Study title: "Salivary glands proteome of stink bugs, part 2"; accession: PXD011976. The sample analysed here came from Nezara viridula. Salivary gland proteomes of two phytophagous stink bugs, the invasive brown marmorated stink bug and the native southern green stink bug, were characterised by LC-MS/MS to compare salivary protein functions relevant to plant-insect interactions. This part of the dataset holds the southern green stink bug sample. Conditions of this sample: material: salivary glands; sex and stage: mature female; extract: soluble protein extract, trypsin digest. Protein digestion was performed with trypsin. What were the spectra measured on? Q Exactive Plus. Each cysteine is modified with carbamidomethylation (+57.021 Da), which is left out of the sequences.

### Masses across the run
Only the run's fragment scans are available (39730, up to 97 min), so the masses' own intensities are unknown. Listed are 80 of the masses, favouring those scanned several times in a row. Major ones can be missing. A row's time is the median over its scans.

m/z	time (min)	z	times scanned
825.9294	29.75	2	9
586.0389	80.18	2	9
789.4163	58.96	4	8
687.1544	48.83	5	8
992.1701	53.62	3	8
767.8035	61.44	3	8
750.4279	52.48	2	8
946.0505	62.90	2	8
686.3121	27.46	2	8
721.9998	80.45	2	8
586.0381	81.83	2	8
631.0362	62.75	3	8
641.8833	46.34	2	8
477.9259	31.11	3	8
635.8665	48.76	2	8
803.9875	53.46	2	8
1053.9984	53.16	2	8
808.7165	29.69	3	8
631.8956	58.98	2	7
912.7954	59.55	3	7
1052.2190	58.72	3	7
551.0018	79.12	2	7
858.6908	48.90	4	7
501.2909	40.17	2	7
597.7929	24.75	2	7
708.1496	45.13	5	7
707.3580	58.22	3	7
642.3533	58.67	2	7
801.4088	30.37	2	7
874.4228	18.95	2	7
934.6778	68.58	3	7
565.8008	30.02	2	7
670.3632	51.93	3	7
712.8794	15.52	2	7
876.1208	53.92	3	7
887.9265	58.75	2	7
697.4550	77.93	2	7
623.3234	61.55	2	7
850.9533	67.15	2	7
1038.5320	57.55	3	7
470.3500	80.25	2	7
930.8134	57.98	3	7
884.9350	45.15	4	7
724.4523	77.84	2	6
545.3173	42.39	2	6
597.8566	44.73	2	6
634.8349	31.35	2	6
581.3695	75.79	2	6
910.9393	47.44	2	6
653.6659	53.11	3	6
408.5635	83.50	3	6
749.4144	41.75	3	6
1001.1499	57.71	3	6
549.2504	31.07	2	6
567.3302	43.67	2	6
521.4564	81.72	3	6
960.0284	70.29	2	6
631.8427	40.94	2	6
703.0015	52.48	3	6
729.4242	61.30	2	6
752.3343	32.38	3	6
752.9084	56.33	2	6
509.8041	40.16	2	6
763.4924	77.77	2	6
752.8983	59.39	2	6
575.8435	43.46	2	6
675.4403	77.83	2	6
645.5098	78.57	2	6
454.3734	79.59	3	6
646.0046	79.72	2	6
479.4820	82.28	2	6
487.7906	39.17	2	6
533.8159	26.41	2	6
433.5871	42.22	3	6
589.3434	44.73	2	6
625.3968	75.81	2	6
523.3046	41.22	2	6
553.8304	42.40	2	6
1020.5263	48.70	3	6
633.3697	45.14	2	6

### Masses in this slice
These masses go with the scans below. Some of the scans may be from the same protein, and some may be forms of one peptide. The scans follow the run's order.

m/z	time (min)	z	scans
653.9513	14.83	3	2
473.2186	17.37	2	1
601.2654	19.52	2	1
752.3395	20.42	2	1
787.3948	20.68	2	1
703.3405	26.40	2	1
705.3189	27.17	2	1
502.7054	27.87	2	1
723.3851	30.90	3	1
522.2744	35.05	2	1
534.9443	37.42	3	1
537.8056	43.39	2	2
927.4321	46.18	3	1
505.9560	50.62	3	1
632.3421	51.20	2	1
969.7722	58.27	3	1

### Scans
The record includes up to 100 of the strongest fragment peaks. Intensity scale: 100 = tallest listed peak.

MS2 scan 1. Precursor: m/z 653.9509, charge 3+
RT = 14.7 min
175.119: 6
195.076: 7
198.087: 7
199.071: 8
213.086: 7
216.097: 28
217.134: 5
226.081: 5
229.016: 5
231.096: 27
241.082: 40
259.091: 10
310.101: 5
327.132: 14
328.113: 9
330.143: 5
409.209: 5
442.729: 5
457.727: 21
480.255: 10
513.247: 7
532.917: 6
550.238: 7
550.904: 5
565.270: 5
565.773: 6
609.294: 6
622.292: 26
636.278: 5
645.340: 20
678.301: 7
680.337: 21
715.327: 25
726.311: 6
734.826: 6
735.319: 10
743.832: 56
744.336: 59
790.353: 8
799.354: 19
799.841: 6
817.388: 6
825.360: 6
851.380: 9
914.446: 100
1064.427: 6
Hits: {"EESQGGENSQPHAEASFR": 0.99}
Source protein: Uncharacterized protein (NEZAVI_LOCUS5994, A0A9P0MLB3)
What each peak is:
mz,ion
175.119,y1
480.255,y4
609.294,y5
680.337,y6
817.388,y7
914.446,y8
457.727,y8 2+
565.270,y10 2+
622.292,y11 2+
715.327,y13 2+
743.832,y14 2+
851.380,y16 2+
259.091,b2
513.247,y9-NH3 2+
678.301,y12-NH3 2+
734.826,y14-H2O 2+
735.319,y14-NH3 2+
799.354,y15-NH3 2+
241.082,b2-H2O
328.113,b3-H2O
231.096,a2
198.087,internal SQ-H2O
216.097,internal SQ
330.143,internal NSQ
565.773,y10 2+ isotope
744.336,y14 2+ isotope

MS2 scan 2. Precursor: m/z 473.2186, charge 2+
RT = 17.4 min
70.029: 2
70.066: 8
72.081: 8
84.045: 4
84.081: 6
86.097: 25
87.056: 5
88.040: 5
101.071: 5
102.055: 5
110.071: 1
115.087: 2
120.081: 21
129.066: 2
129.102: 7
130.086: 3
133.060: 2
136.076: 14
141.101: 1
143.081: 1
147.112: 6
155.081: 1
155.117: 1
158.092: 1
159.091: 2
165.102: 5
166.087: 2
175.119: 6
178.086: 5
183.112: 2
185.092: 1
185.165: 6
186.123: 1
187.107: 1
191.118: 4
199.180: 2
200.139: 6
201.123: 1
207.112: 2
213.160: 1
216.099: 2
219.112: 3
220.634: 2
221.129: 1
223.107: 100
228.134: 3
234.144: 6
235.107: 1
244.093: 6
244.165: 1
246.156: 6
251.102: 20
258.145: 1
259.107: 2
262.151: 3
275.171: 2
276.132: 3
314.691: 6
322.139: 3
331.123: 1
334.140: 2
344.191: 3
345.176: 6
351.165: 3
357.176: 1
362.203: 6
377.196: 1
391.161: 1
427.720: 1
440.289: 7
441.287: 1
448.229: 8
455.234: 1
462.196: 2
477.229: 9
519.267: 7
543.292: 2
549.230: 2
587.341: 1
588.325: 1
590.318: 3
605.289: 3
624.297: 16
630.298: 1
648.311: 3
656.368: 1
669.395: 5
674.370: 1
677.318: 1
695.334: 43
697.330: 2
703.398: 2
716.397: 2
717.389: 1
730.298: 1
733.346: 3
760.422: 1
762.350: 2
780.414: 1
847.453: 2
Hits: {"SYAFDQSK": 0.99}
Source protein: Uncharacterized protein (NEZAVI_LOCUS5994, A0A9P0MLB3)
What each peak is:
mz,ion
147.112,y1
234.144,y2
362.203,y3
477.229,y4
624.297,y5
695.334,y6
251.102,b2
322.139,b3
129.102,y1-H2O
130.086,y1-NH3
344.191,y3-H2O
345.176,y3-NH3
677.318,y6-H2O
223.107,a2
191.118,internal AF-CO
207.112,internal YA-CO
216.099,internal QS
219.112,internal AF
235.107,internal YA
244.093,internal DQ
331.123,internal DQS
334.140,internal AFD
391.161,internal FDQ
462.196,internal AFDQ
84.045,immonium Q-NH3
84.081,immonium K-NH3
88.040,immonium D
101.071,immonium Q
120.081,immonium F
136.076,immonium Y

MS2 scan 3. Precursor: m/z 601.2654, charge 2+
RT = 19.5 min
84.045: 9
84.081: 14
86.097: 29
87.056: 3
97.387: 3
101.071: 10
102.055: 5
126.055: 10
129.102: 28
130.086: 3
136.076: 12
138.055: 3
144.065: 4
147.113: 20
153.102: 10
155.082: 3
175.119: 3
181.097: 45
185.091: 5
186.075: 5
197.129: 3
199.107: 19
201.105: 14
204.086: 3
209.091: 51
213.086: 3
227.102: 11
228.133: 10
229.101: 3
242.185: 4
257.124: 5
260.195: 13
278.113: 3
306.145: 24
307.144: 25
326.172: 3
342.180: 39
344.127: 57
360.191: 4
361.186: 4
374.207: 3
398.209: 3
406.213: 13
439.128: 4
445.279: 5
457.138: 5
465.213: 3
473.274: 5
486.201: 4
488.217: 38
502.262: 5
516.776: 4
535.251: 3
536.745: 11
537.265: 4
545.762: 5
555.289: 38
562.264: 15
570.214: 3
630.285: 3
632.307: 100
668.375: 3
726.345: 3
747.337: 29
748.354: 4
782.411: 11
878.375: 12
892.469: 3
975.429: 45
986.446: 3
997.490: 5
Hits: {"EPPMDPEVCK": 0.99}
Source protein: Uncharacterized protein (NEZAVI_LOCUS5994, A0A9P0MLB3)
What each peak is:
mz,ion
147.113,y1
307.144,y2
406.213,y3
535.251,y4
632.307,y5
747.337,y6
878.375,y7
975.429,y8
488.217,y8 2+
536.745,y9 2+
227.102,b2
129.102,y1-H2O
130.086,y1-NH3
209.091,b2-H2O
306.145,b3-H2O
102.055,a1
199.107,a2
185.091,internal DP-CO
201.105,internal PM-CO
213.086,internal DP
229.101,internal PM
326.172,internal PEV
344.127,internal PMD
486.201,internal PEVC
84.045,immonium E-H2O
84.081,immonium K-NH3

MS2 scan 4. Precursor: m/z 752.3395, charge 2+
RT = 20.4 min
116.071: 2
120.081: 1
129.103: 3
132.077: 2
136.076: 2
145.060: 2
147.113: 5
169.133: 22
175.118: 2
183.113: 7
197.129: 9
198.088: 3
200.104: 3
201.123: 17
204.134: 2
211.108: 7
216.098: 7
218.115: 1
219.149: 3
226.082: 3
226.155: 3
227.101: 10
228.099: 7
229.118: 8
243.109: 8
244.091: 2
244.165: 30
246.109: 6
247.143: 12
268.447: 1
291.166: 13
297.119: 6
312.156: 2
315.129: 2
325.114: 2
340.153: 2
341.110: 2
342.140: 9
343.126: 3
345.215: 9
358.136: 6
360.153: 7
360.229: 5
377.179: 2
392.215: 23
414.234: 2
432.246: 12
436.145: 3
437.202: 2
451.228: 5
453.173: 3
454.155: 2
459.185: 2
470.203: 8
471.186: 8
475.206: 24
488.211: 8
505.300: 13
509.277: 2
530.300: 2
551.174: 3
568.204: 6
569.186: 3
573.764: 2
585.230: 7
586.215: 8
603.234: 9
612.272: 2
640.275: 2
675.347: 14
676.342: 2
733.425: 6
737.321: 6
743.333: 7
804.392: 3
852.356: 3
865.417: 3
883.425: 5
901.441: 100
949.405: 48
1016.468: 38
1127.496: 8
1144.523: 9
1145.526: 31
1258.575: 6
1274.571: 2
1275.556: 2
Hits: {"SGTNQDPEGWSTPK": 0.99}
Source protein: Uncharacterized protein (NEZAVI_LOCUS5994, A0A9P0MLB3)
What each peak is:
mz,ion
147.113,y1
244.165,y2
345.215,y3
432.246,y4
675.347,y6
804.392,y7
901.441,y8
451.228,y8 2+
1016.468,y9
1144.523,y10
1258.575,y11
145.060,b2
246.109,b3
360.153,b4
488.211,b5
603.234,b6
129.103,y1-H2O
226.155,y2-H2O
414.234,y4-H2O
883.425,y8-H2O
1127.496,y10-NH3
228.099,b3-H2O
342.140,b4-H2O
343.126,b4-NH3
470.203,b5-H2O
471.186,b5-NH3
585.230,b6-H2O
586.215,b6-NH3
218.115,a3
743.333,p-H2O 2+
198.088,internal TN-H2O
216.098,internal TN
227.101,internal PE
243.109,internal NQ
244.091,internal QD
358.136,internal NQD
459.185,internal TNQD

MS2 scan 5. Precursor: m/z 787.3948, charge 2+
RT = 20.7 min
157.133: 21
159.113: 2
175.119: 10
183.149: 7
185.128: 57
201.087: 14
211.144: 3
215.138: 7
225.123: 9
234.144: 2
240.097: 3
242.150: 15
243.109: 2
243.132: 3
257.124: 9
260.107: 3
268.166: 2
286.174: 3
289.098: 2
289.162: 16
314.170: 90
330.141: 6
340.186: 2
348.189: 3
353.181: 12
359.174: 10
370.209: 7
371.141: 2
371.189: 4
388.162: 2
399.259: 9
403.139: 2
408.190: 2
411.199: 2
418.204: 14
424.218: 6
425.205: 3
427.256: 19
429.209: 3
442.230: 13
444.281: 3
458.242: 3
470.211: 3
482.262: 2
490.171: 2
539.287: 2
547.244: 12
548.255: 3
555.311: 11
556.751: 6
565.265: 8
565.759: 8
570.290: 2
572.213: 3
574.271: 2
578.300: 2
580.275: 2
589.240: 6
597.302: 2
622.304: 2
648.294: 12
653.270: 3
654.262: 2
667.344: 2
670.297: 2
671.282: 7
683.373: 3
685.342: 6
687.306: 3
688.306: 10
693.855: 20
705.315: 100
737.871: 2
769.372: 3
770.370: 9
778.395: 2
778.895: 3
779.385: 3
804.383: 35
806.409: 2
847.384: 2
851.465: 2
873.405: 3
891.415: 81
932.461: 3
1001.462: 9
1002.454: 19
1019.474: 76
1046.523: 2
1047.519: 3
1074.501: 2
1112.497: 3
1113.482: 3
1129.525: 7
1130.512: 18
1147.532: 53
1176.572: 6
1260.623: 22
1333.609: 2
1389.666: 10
Hits: {"IAELQQSVGTEENR": 0.99}
Source protein: Uncharacterized protein (NEZAVI_LOCUS5994, A0A9P0MLB3)
What each peak is:
mz,ion
175.119,y1
289.162,y2
418.204,y3
547.244,y4
648.294,y5
705.315,y6
804.383,y7
891.415,y8
1019.474,y9
1147.532,y10
574.271,y10 2+
1260.623,y11
1389.666,y12
185.128,b2
314.170,b3
427.256,b4
555.311,b5
683.373,b6
687.306,y6-H2O
873.405,y8-H2O
1001.462,y9-H2O
1002.454,y9-NH3
1129.525,y10-H2O
1130.512,y10-NH3
565.265,y10-H2O 2+
565.759,y10-NH3 2+
622.304,y11-NH3 2+
851.465,b8-H2O
157.133,a2
286.174,a3
399.259,a4
778.395,p-H2O 2+
201.087,internal AE
215.138,internal EL-CO
225.123,internal EL-H2O
242.150,internal LQ
243.132,internal EL
257.124,internal QQ
353.181,internal ELQ-H2O
370.209,internal LQQ
371.189,internal ELQ
442.230,internal AELQ
778.895,p-H2O 2+ isotope

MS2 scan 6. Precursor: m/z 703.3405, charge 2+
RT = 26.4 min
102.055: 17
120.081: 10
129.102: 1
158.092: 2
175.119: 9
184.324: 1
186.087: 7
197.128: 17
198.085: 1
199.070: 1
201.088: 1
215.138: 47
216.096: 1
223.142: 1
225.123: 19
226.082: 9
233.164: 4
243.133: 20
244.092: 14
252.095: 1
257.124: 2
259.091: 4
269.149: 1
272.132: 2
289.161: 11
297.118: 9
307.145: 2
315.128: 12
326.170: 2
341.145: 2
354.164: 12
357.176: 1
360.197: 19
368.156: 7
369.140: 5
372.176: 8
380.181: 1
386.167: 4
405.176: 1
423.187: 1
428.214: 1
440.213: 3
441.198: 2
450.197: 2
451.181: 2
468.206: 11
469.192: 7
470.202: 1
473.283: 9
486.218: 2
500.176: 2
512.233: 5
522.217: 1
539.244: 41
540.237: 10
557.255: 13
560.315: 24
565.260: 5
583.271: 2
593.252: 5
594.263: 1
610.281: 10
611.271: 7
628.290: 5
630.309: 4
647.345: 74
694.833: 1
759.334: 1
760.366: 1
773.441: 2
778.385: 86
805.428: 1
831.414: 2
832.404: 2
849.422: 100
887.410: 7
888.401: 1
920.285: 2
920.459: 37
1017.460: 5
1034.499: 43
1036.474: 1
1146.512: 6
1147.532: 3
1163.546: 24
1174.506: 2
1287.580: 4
Hits: {"ELENAAMSSIANR": 0.99}
Source protein: Uncharacterized protein (NEZAVI_LOCUS5994, A0A9P0MLB3)
What each peak is:
mz,ion
175.119,y1
289.161,y2
360.197,y3
473.283,y4
560.315,y5
647.345,y6
778.385,y7
849.422,y8
920.459,y9
1034.499,y10
1163.546,y11
243.133,b2
372.176,b3
486.218,b4
557.255,b5
628.290,b6
759.334,b7
158.092,y1-NH3
272.132,y2-NH3
831.414,y8-H2O
832.404,y8-NH3
1146.512,y11-NH3
225.123,b2-H2O
354.164,b3-H2O
468.206,b4-H2O
469.192,b4-NH3
539.244,b5-H2O
610.281,b6-H2O
611.271,b6-NH3
102.055,a1
215.138,a2
186.087,internal NA
216.096,internal EN-CO
226.082,internal EN-H2O
244.092,internal EN
257.124,internal NAA
297.118,internal ENA-H2O
315.128,internal ENA
357.176,internal LEN
386.167,internal ENAA
428.214,internal LENA

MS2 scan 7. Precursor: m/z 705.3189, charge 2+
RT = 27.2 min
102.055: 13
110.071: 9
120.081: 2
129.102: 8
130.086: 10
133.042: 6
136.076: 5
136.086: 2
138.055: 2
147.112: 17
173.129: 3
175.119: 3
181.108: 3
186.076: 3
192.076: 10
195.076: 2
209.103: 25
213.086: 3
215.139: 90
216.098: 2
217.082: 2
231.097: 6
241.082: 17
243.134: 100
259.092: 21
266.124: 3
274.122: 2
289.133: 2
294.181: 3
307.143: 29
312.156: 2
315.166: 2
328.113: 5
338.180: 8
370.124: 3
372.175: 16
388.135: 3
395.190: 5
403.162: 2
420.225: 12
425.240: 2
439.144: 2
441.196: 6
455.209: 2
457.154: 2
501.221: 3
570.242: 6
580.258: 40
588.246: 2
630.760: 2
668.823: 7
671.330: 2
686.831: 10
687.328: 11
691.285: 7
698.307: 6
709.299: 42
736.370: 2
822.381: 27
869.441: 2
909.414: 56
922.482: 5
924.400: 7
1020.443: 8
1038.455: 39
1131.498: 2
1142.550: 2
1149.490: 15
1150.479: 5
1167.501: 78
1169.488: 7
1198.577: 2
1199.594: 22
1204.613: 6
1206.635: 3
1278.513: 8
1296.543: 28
Hits: {"IEEESLECLCK": 0.99}
Source protein: Uncharacterized protein (NEZAVI_LOCUS5994, A0A9P0MLB3)
What each peak is:
mz,ion
147.112,y1
307.143,y2
420.225,y3
580.258,y4
709.299,y5
822.381,y6
909.414,y7
455.209,y7 2+
1038.455,y8
1167.501,y9
1296.543,y10
243.134,b2
372.175,b3
501.221,b4
588.246,b5
129.102,y1-H2O
130.086,y1-NH3
289.133,y2-H2O
691.285,y5-H2O
1020.443,y8-H2O
1149.490,y9-H2O
1150.479,y9-NH3
570.242,b5-H2O
215.139,a2
217.082,internal ES
231.097,internal EE-CO
241.082,internal EE-H2O
259.092,internal EE
274.122,internal CL
370.124,internal EEE-H2O
388.135,internal EEE
403.162,internal LEC
102.055,immonium E
133.042,immonium C(cam)

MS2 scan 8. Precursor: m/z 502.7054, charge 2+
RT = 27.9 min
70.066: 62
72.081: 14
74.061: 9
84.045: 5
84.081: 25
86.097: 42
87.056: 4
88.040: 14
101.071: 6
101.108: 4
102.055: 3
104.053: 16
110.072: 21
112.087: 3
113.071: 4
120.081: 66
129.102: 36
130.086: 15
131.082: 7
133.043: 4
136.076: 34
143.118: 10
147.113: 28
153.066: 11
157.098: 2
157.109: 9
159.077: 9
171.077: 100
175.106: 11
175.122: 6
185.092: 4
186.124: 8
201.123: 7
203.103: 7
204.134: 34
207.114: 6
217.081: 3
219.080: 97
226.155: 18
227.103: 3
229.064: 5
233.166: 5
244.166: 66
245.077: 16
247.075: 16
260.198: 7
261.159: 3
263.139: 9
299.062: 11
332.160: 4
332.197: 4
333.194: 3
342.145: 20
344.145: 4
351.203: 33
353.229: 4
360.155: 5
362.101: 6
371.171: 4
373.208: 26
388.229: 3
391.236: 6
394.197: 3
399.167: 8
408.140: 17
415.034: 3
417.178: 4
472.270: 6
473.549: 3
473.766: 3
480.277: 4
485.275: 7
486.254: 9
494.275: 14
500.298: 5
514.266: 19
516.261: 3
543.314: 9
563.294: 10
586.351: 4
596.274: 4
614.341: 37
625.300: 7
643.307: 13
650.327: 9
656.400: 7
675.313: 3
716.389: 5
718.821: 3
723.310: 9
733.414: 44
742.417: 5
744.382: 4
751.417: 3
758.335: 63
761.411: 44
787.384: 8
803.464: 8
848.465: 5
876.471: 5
Hits: {"DMDEYFGK": 0.99}
Source protein: Uncharacterized protein (NEZAVI_LOCUS5994, A0A9P0MLB3)
What each peak is:
mz,ion
147.113,y1
204.134,y2
351.203,y3
514.266,y4
643.307,y5
758.335,y6
247.075,b2
362.101,b3
129.102,y1-H2O
130.086,y1-NH3
186.124,y2-H2O
333.194,y3-H2O
625.300,y5-H2O
229.064,b2-H2O
88.040,a1
219.080,a2
408.140,internal DEY
84.045,immonium E-H2O
84.081,immonium K-NH3
101.108,immonium K
102.055,immonium E
104.053,immonium M
120.081,immonium F
136.076,immonium Y
Probable second peptide in the scan: TTFIAVPEK/2 at m/z 503.28, with b2 203.103, y3 373.208, y5 543.314, y6 656.400, y7 803.464

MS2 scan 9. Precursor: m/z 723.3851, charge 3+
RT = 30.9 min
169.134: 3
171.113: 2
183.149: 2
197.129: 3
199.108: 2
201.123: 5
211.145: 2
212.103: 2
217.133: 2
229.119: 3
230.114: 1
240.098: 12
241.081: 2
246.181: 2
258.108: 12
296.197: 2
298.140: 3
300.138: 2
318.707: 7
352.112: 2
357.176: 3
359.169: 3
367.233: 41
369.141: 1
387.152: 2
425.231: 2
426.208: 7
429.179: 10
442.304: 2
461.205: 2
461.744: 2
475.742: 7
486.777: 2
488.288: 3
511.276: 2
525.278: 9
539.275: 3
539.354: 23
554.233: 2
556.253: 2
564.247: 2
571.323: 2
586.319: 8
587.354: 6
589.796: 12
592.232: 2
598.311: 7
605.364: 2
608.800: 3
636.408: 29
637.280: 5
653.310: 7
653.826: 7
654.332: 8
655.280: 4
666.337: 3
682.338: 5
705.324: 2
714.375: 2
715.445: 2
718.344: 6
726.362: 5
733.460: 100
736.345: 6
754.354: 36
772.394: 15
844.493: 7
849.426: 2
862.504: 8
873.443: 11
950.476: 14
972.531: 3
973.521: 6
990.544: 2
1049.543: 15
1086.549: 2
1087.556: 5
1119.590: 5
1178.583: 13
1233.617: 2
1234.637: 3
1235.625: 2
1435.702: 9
Hits: {"TPSMTHVPVVEQEPPPPVVK": 0.99}
Source protein: Uncharacterized protein (NEZAVI_LOCUS5994, A0A9P0MLB3)
What each peak is:
mz,ion
246.181,y2
442.304,y4
539.354,y5
636.408,y6
318.707,y6 2+
733.460,y7
367.233,y7 2+
862.504,y8
199.108,b2
655.280,b6
754.354,b7
426.208,b8 2+
950.476,b9
475.742,b9 2+
1049.543,b10
525.278,b10 2+
1178.583,b11
589.796,b11 2+
653.826,b12 2+
718.344,b13 2+
844.493,y8-H2O
486.777,y9-H2O 2+
637.280,b6-H2O
736.345,b7-H2O
171.113,a2
726.362,a7
169.134,internal VP-CO
197.129,internal VP
201.123,internal VE-CO
229.119,internal VE
230.114,internal EQ-CO
240.098,internal EQ-H2O
258.108,internal EQ
296.197,internal VPV
357.176,internal VEQ
369.141,internal EQE-H2O
387.152,internal EQE
488.288,internal PPPPV
587.354,internal PPPPVV
653.310,internal PSMTHV
682.338,internal PVVEQE
654.332,b12 2+ isotope
Probable second peptide in the scan: IPFNVTPGSEQVR/2 at m/z 722.38, with b2 211.145, b5 571.323, y7 772.394, y8 873.443, y10 1086.549, y11 1233.617

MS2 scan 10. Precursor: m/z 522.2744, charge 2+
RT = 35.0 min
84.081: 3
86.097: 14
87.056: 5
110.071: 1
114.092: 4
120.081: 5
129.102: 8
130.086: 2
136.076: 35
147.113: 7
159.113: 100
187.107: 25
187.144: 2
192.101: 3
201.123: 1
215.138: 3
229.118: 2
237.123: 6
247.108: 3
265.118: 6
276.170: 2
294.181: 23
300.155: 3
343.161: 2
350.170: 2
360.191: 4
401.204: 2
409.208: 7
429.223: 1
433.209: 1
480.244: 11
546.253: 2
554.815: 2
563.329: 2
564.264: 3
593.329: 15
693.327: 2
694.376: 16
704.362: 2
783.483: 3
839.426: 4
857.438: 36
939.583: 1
Hits: {"SVYTLADFK": 0.99}
Source protein: Uncharacterized protein (NEZAVI_LOCUS5994, A0A9P0MLB3)
What each peak is:
mz,ion
147.113,y1
294.181,y2
409.208,y3
480.244,y4
593.329,y5
694.376,y6
857.438,y7
429.223,y7 2+
187.107,b2
350.170,b3
129.102,y1-H2O
130.086,y1-NH3
276.170,y2-H2O
839.426,y7-H2O
433.209,b4-H2O
159.113,a2
187.144,internal TL-CO
215.138,internal TL
237.123,internal YT-CO
247.108,internal YT-H2O
265.118,internal YT
300.155,internal LAD
401.204,internal TLAD
84.081,immonium K-NH3
86.097,immonium L/I
120.081,immonium F
136.076,immonium Y

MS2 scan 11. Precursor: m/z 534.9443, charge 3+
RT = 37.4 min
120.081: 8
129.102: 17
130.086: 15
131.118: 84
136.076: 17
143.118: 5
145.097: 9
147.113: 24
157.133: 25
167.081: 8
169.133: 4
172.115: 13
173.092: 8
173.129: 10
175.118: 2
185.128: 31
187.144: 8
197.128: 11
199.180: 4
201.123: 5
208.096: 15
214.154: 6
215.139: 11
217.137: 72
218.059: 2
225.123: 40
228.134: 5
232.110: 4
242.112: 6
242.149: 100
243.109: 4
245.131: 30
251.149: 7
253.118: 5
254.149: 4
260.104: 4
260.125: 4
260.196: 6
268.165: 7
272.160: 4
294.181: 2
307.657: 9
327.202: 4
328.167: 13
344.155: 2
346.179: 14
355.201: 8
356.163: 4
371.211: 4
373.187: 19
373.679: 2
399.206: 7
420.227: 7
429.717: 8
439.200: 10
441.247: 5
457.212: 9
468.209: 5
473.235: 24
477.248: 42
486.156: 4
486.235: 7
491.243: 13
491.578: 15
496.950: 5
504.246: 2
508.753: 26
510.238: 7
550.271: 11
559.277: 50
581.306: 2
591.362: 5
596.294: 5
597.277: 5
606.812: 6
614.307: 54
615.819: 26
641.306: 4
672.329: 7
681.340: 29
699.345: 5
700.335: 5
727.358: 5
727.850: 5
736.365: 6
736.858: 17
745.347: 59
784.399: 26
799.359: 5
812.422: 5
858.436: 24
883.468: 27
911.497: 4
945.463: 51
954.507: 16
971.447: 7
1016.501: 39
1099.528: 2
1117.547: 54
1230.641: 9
Hits: {"LQMLTASIMHGCIK": 0.99}
Source protein: Uncharacterized protein (NEZAVI_LOCUS5994, A0A9P0MLB3)
What each peak is:
mz,ion
147.113,y1
260.196,y2
420.227,y3
477.248,y4
614.307,y5
307.657,y5 2+
745.347,y6
858.436,y7
429.717,y7 2+
945.463,y8
473.235,y8 2+
1016.501,y9
508.753,y9 2+
1117.547,y10
559.277,y10 2+
1230.641,y11
615.819,y11 2+
681.340,y12 2+
242.149,b2
373.187,b3
129.102,y1-H2O
130.086,y1-NH3
597.277,y5-NH3
1099.528,y10-H2O
550.271,y10-H2O 2+
606.812,y11-H2O 2+
736.365,y13-H2O 2+
736.858,y13-NH3 2+
225.123,b2-NH3
356.163,b3-NH3
214.154,a2
145.097,internal TA-CO
173.092,internal TA
173.129,internal SI-CO
187.144,internal LT-CO
197.128,internal LT-H2O
201.123,internal SI
215.139,internal LT
217.137,internal ML-CO
218.059,internal GC
232.110,internal QM-CO
242.112,internal TAS-H2O
245.131,internal ML
254.149,internal ASI-H2O
260.104,internal QM
260.125,internal TAS
272.160,internal ASI
328.167,internal MLT-H2O
346.179,internal MLT
486.156,internal MHGC

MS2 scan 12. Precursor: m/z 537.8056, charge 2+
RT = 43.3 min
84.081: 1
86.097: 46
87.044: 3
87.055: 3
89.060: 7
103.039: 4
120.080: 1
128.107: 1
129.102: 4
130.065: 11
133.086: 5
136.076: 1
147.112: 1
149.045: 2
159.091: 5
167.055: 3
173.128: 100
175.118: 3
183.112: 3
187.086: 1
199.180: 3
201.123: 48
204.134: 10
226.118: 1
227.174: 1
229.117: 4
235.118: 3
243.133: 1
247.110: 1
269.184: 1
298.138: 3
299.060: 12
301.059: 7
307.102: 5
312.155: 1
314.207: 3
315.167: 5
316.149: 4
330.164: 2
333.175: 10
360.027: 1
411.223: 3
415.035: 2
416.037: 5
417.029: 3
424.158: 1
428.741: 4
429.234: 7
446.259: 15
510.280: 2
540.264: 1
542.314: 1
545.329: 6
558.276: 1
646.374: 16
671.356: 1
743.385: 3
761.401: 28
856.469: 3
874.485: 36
Hits: {"SLLDTVLEGK": 0.99}
Source protein: Uncharacterized protein (NEZAVI_LOCUS5994, A0A9P0MLB3)
What each peak is:
mz,ion
147.112,y1
204.134,y2
333.175,y3
446.259,y4
545.329,y5
646.374,y6
761.401,y7
874.485,y8
201.123,b2
314.207,b3
429.234,b4
129.102,y1-H2O
315.167,y3-H2O
316.149,y3-NH3
743.385,y7-H2O
856.469,y8-H2O
428.741,y8-H2O 2+
183.112,b2-H2O
411.223,b4-H2O
173.128,a2
199.180,internal LL-CO
227.174,internal LL
229.117,internal LD
243.133,internal LE
312.155,internal LDT-H2O
330.164,internal LDT
84.081,immonium K-NH3
86.097,immonium L/I

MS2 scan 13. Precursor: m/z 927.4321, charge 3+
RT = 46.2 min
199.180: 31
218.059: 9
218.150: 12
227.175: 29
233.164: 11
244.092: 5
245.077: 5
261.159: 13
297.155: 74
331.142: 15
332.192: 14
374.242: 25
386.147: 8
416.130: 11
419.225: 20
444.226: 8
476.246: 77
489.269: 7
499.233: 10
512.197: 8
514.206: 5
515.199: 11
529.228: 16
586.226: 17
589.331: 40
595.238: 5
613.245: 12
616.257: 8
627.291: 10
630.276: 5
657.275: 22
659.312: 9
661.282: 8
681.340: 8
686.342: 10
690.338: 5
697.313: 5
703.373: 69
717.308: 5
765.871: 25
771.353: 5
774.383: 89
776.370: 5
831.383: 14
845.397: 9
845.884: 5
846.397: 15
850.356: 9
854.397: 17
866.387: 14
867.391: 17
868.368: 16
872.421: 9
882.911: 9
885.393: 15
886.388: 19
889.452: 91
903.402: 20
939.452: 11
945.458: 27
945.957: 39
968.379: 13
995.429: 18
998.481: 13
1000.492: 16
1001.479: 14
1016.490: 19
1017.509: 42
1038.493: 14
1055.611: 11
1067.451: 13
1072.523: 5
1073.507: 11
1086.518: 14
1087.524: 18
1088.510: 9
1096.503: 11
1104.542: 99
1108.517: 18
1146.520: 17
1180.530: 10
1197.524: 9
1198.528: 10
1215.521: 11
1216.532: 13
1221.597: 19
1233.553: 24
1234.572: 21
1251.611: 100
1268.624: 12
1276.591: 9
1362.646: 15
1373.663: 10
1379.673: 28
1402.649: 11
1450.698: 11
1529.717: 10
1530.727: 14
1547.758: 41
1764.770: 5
Hits: {"GLDNETSSVLGCPAQFSQWNLGSNAK": 0.99}
Source protein: Uncharacterized protein (NEZAVI_LOCUS5994, A0A9P0MLB3)
What each peak is:
mz,ion
218.150,y2
332.192,y3
419.225,y4
476.246,y5
589.331,y6
703.373,y7
889.452,y8
1017.509,y9
1104.542,y10
1251.611,y11
1379.673,y12
690.338,y12 2+
1450.698,y13
1547.758,y14
774.383,y14 2+
854.397,y15 2+
882.911,y16 2+
939.452,y17 2+
529.228,b5
630.276,b6
717.308,b7
903.402,b9
1016.490,b10
1073.507,b11
1233.553,b12
686.342,y7-NH3
872.421,y8-NH3
1000.492,y9-NH3
1087.524,y10-NH3
1234.572,y11-NH3
1362.646,y12-NH3
681.340,y12-H2O 2+
1530.727,y14-NH3
765.871,y14-NH3 2+
845.397,y15-H2O 2+
845.884,y15-NH3 2+
512.197,b5-NH3
613.245,b6-NH3
885.393,b9-H2O
886.388,b9-NH3
998.481,b10-H2O
1215.521,b12-H2O
218.059,internal GC
244.092,internal NE
297.155,internal PAQ
331.142,internal LGC
386.147,internal GCPA
444.226,internal PAQF
659.312,internal PAQFSQ
1216.532,b12-H2O isotope

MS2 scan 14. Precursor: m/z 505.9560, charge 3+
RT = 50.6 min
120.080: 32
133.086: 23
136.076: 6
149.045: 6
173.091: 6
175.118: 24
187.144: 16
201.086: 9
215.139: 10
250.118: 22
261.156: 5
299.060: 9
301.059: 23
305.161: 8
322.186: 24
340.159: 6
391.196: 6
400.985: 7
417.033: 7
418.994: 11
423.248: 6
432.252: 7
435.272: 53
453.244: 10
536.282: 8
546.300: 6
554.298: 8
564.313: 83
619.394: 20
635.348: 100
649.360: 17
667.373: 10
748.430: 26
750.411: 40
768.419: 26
Hits: {"TTHLTLTLAEIFR": 0.99}
Source protein: Uncharacterized protein (NEZAVI_LOCUS5994, A0A9P0MLB3)
What each peak is:
mz,ion
175.118,y1
322.186,y2
435.272,y3
564.313,y4
635.348,y5
748.430,y6
340.159,b3
453.244,b4
554.298,b5
667.373,b6
768.419,b7
305.161,y2-NH3
546.300,y4-H2O
536.282,b5-H2O
649.360,b6-H2O
750.411,b7-H2O
432.252,b8-H2O 2+
173.091,internal AE-CO
187.144,internal LT-CO
201.086,internal AE
215.139,internal LT
261.156,internal IF
120.080,immonium F

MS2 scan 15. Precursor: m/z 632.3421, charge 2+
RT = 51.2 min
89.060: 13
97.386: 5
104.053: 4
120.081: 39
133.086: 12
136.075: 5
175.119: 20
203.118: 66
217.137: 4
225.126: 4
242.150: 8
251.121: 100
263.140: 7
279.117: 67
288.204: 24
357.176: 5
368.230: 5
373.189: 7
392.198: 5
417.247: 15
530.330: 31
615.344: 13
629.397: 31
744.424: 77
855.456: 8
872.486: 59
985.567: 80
Hits: {"FMLQDVIELR": 0.99}
Source protein: Uncharacterized protein (NEZAVI_LOCUS5994, A0A9P0MLB3)
What each peak is:
mz,ion
175.119,y1
288.204,y2
417.247,y3
530.330,y4
629.397,y5
744.424,y6
872.486,y7
985.567,y8
279.117,b2
392.198,b3
855.456,y7-NH3
251.121,a2
242.150,internal LQ
357.176,internal LQD
373.189,internal MLQ
104.053,immonium M
120.081,immonium F

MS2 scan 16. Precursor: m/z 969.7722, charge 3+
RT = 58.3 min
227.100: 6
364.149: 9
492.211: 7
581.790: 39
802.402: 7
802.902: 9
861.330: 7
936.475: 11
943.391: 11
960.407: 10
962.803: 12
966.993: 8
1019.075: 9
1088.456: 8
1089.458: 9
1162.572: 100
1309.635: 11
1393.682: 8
Hits: {"QQWESSDVQFTDFFPESDVNNFIK": 0.90}
Source protein: Uncharacterized protein (NEZAVI_LOCUS5994, A0A9P0MLB3)
What each peak is:
mz,ion
936.475,y8
1162.572,y10
581.790,y10 2+
1309.635,y11
861.330,b7
960.407,b8
1088.456,b9
943.391,b8-NH3
227.100,internal PE
364.149,internal FTD
1089.458,b9 isotope

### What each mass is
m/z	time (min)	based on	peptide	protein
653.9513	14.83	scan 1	EESQGGENSQPHAEASFR	Uncharacterized protein (A0A9P0MLB3)
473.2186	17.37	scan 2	SYAFDQSK	Uncharacterized protein (A0A9P0MLB3)
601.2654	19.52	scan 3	EPPMDPEVCK	Uncharacterized protein (A0A9P0MLB3)
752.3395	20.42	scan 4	SGTNQDPEGWSTPK	Uncharacterized protein (A0A9P0MLB3)
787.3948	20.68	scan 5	IAELQQSVGTEENR	Uncharacterized protein (A0A9P0MLB3)
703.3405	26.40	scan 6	ELENAAMSSIANR	Uncharacterized protein (A0A9P0MLB3)
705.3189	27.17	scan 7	IEEESLECLCK	Uncharacterized protein (A0A9P0MLB3)
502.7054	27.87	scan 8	DMDEYFGK	Uncharacterized protein (A0A9P0MLB3)
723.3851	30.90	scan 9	TPSMTHVPVVEQEPPPPVVK	Uncharacterized protein (A0A9P0MLB3)
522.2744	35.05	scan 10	SVYTLADFK	Uncharacterized protein (A0A9P0MLB3)
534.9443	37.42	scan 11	LQMLTASIMHGCIK	Uncharacterized protein (A0A9P0MLB3)
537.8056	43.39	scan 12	SLLDTVLEGK	Uncharacterized protein (A0A9P0MLB3)
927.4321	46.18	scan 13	GLDNETSSVLGCPAQFSQWNLGSNAK	Uncharacterized protein (A0A9P0MLB3)
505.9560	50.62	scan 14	TTHLTLTLAEIFR	Uncharacterized protein (A0A9P0MLB3)
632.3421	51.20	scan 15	FMLQDVIELR	Uncharacterized protein (A0A9P0MLB3)
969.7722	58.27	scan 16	QQWESSDVQFTDFFPESDVNNFIK	Uncharacterized protein (A0A9P0MLB3)

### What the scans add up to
- Scans 1, 2, 3, 4, 5, 6, 7, 8, 9, 10, 11, 12, 13, 14, 15 and 16: 16 peptides of Uncharacterized protein (NEZAVI_LOCUS5994, A0A9P0MLB3). These scans cover residues 985-1002, 1033-1046, 1080-1093, 1099-1109, 1127-1134, 1153-1162, 1188-1200, 1216-1229, 1234-1241, 1247-1272, 1350-1379, 1415-1424, 1485-1493, 1501-1513 and 1526-1549 of its 1734 residues.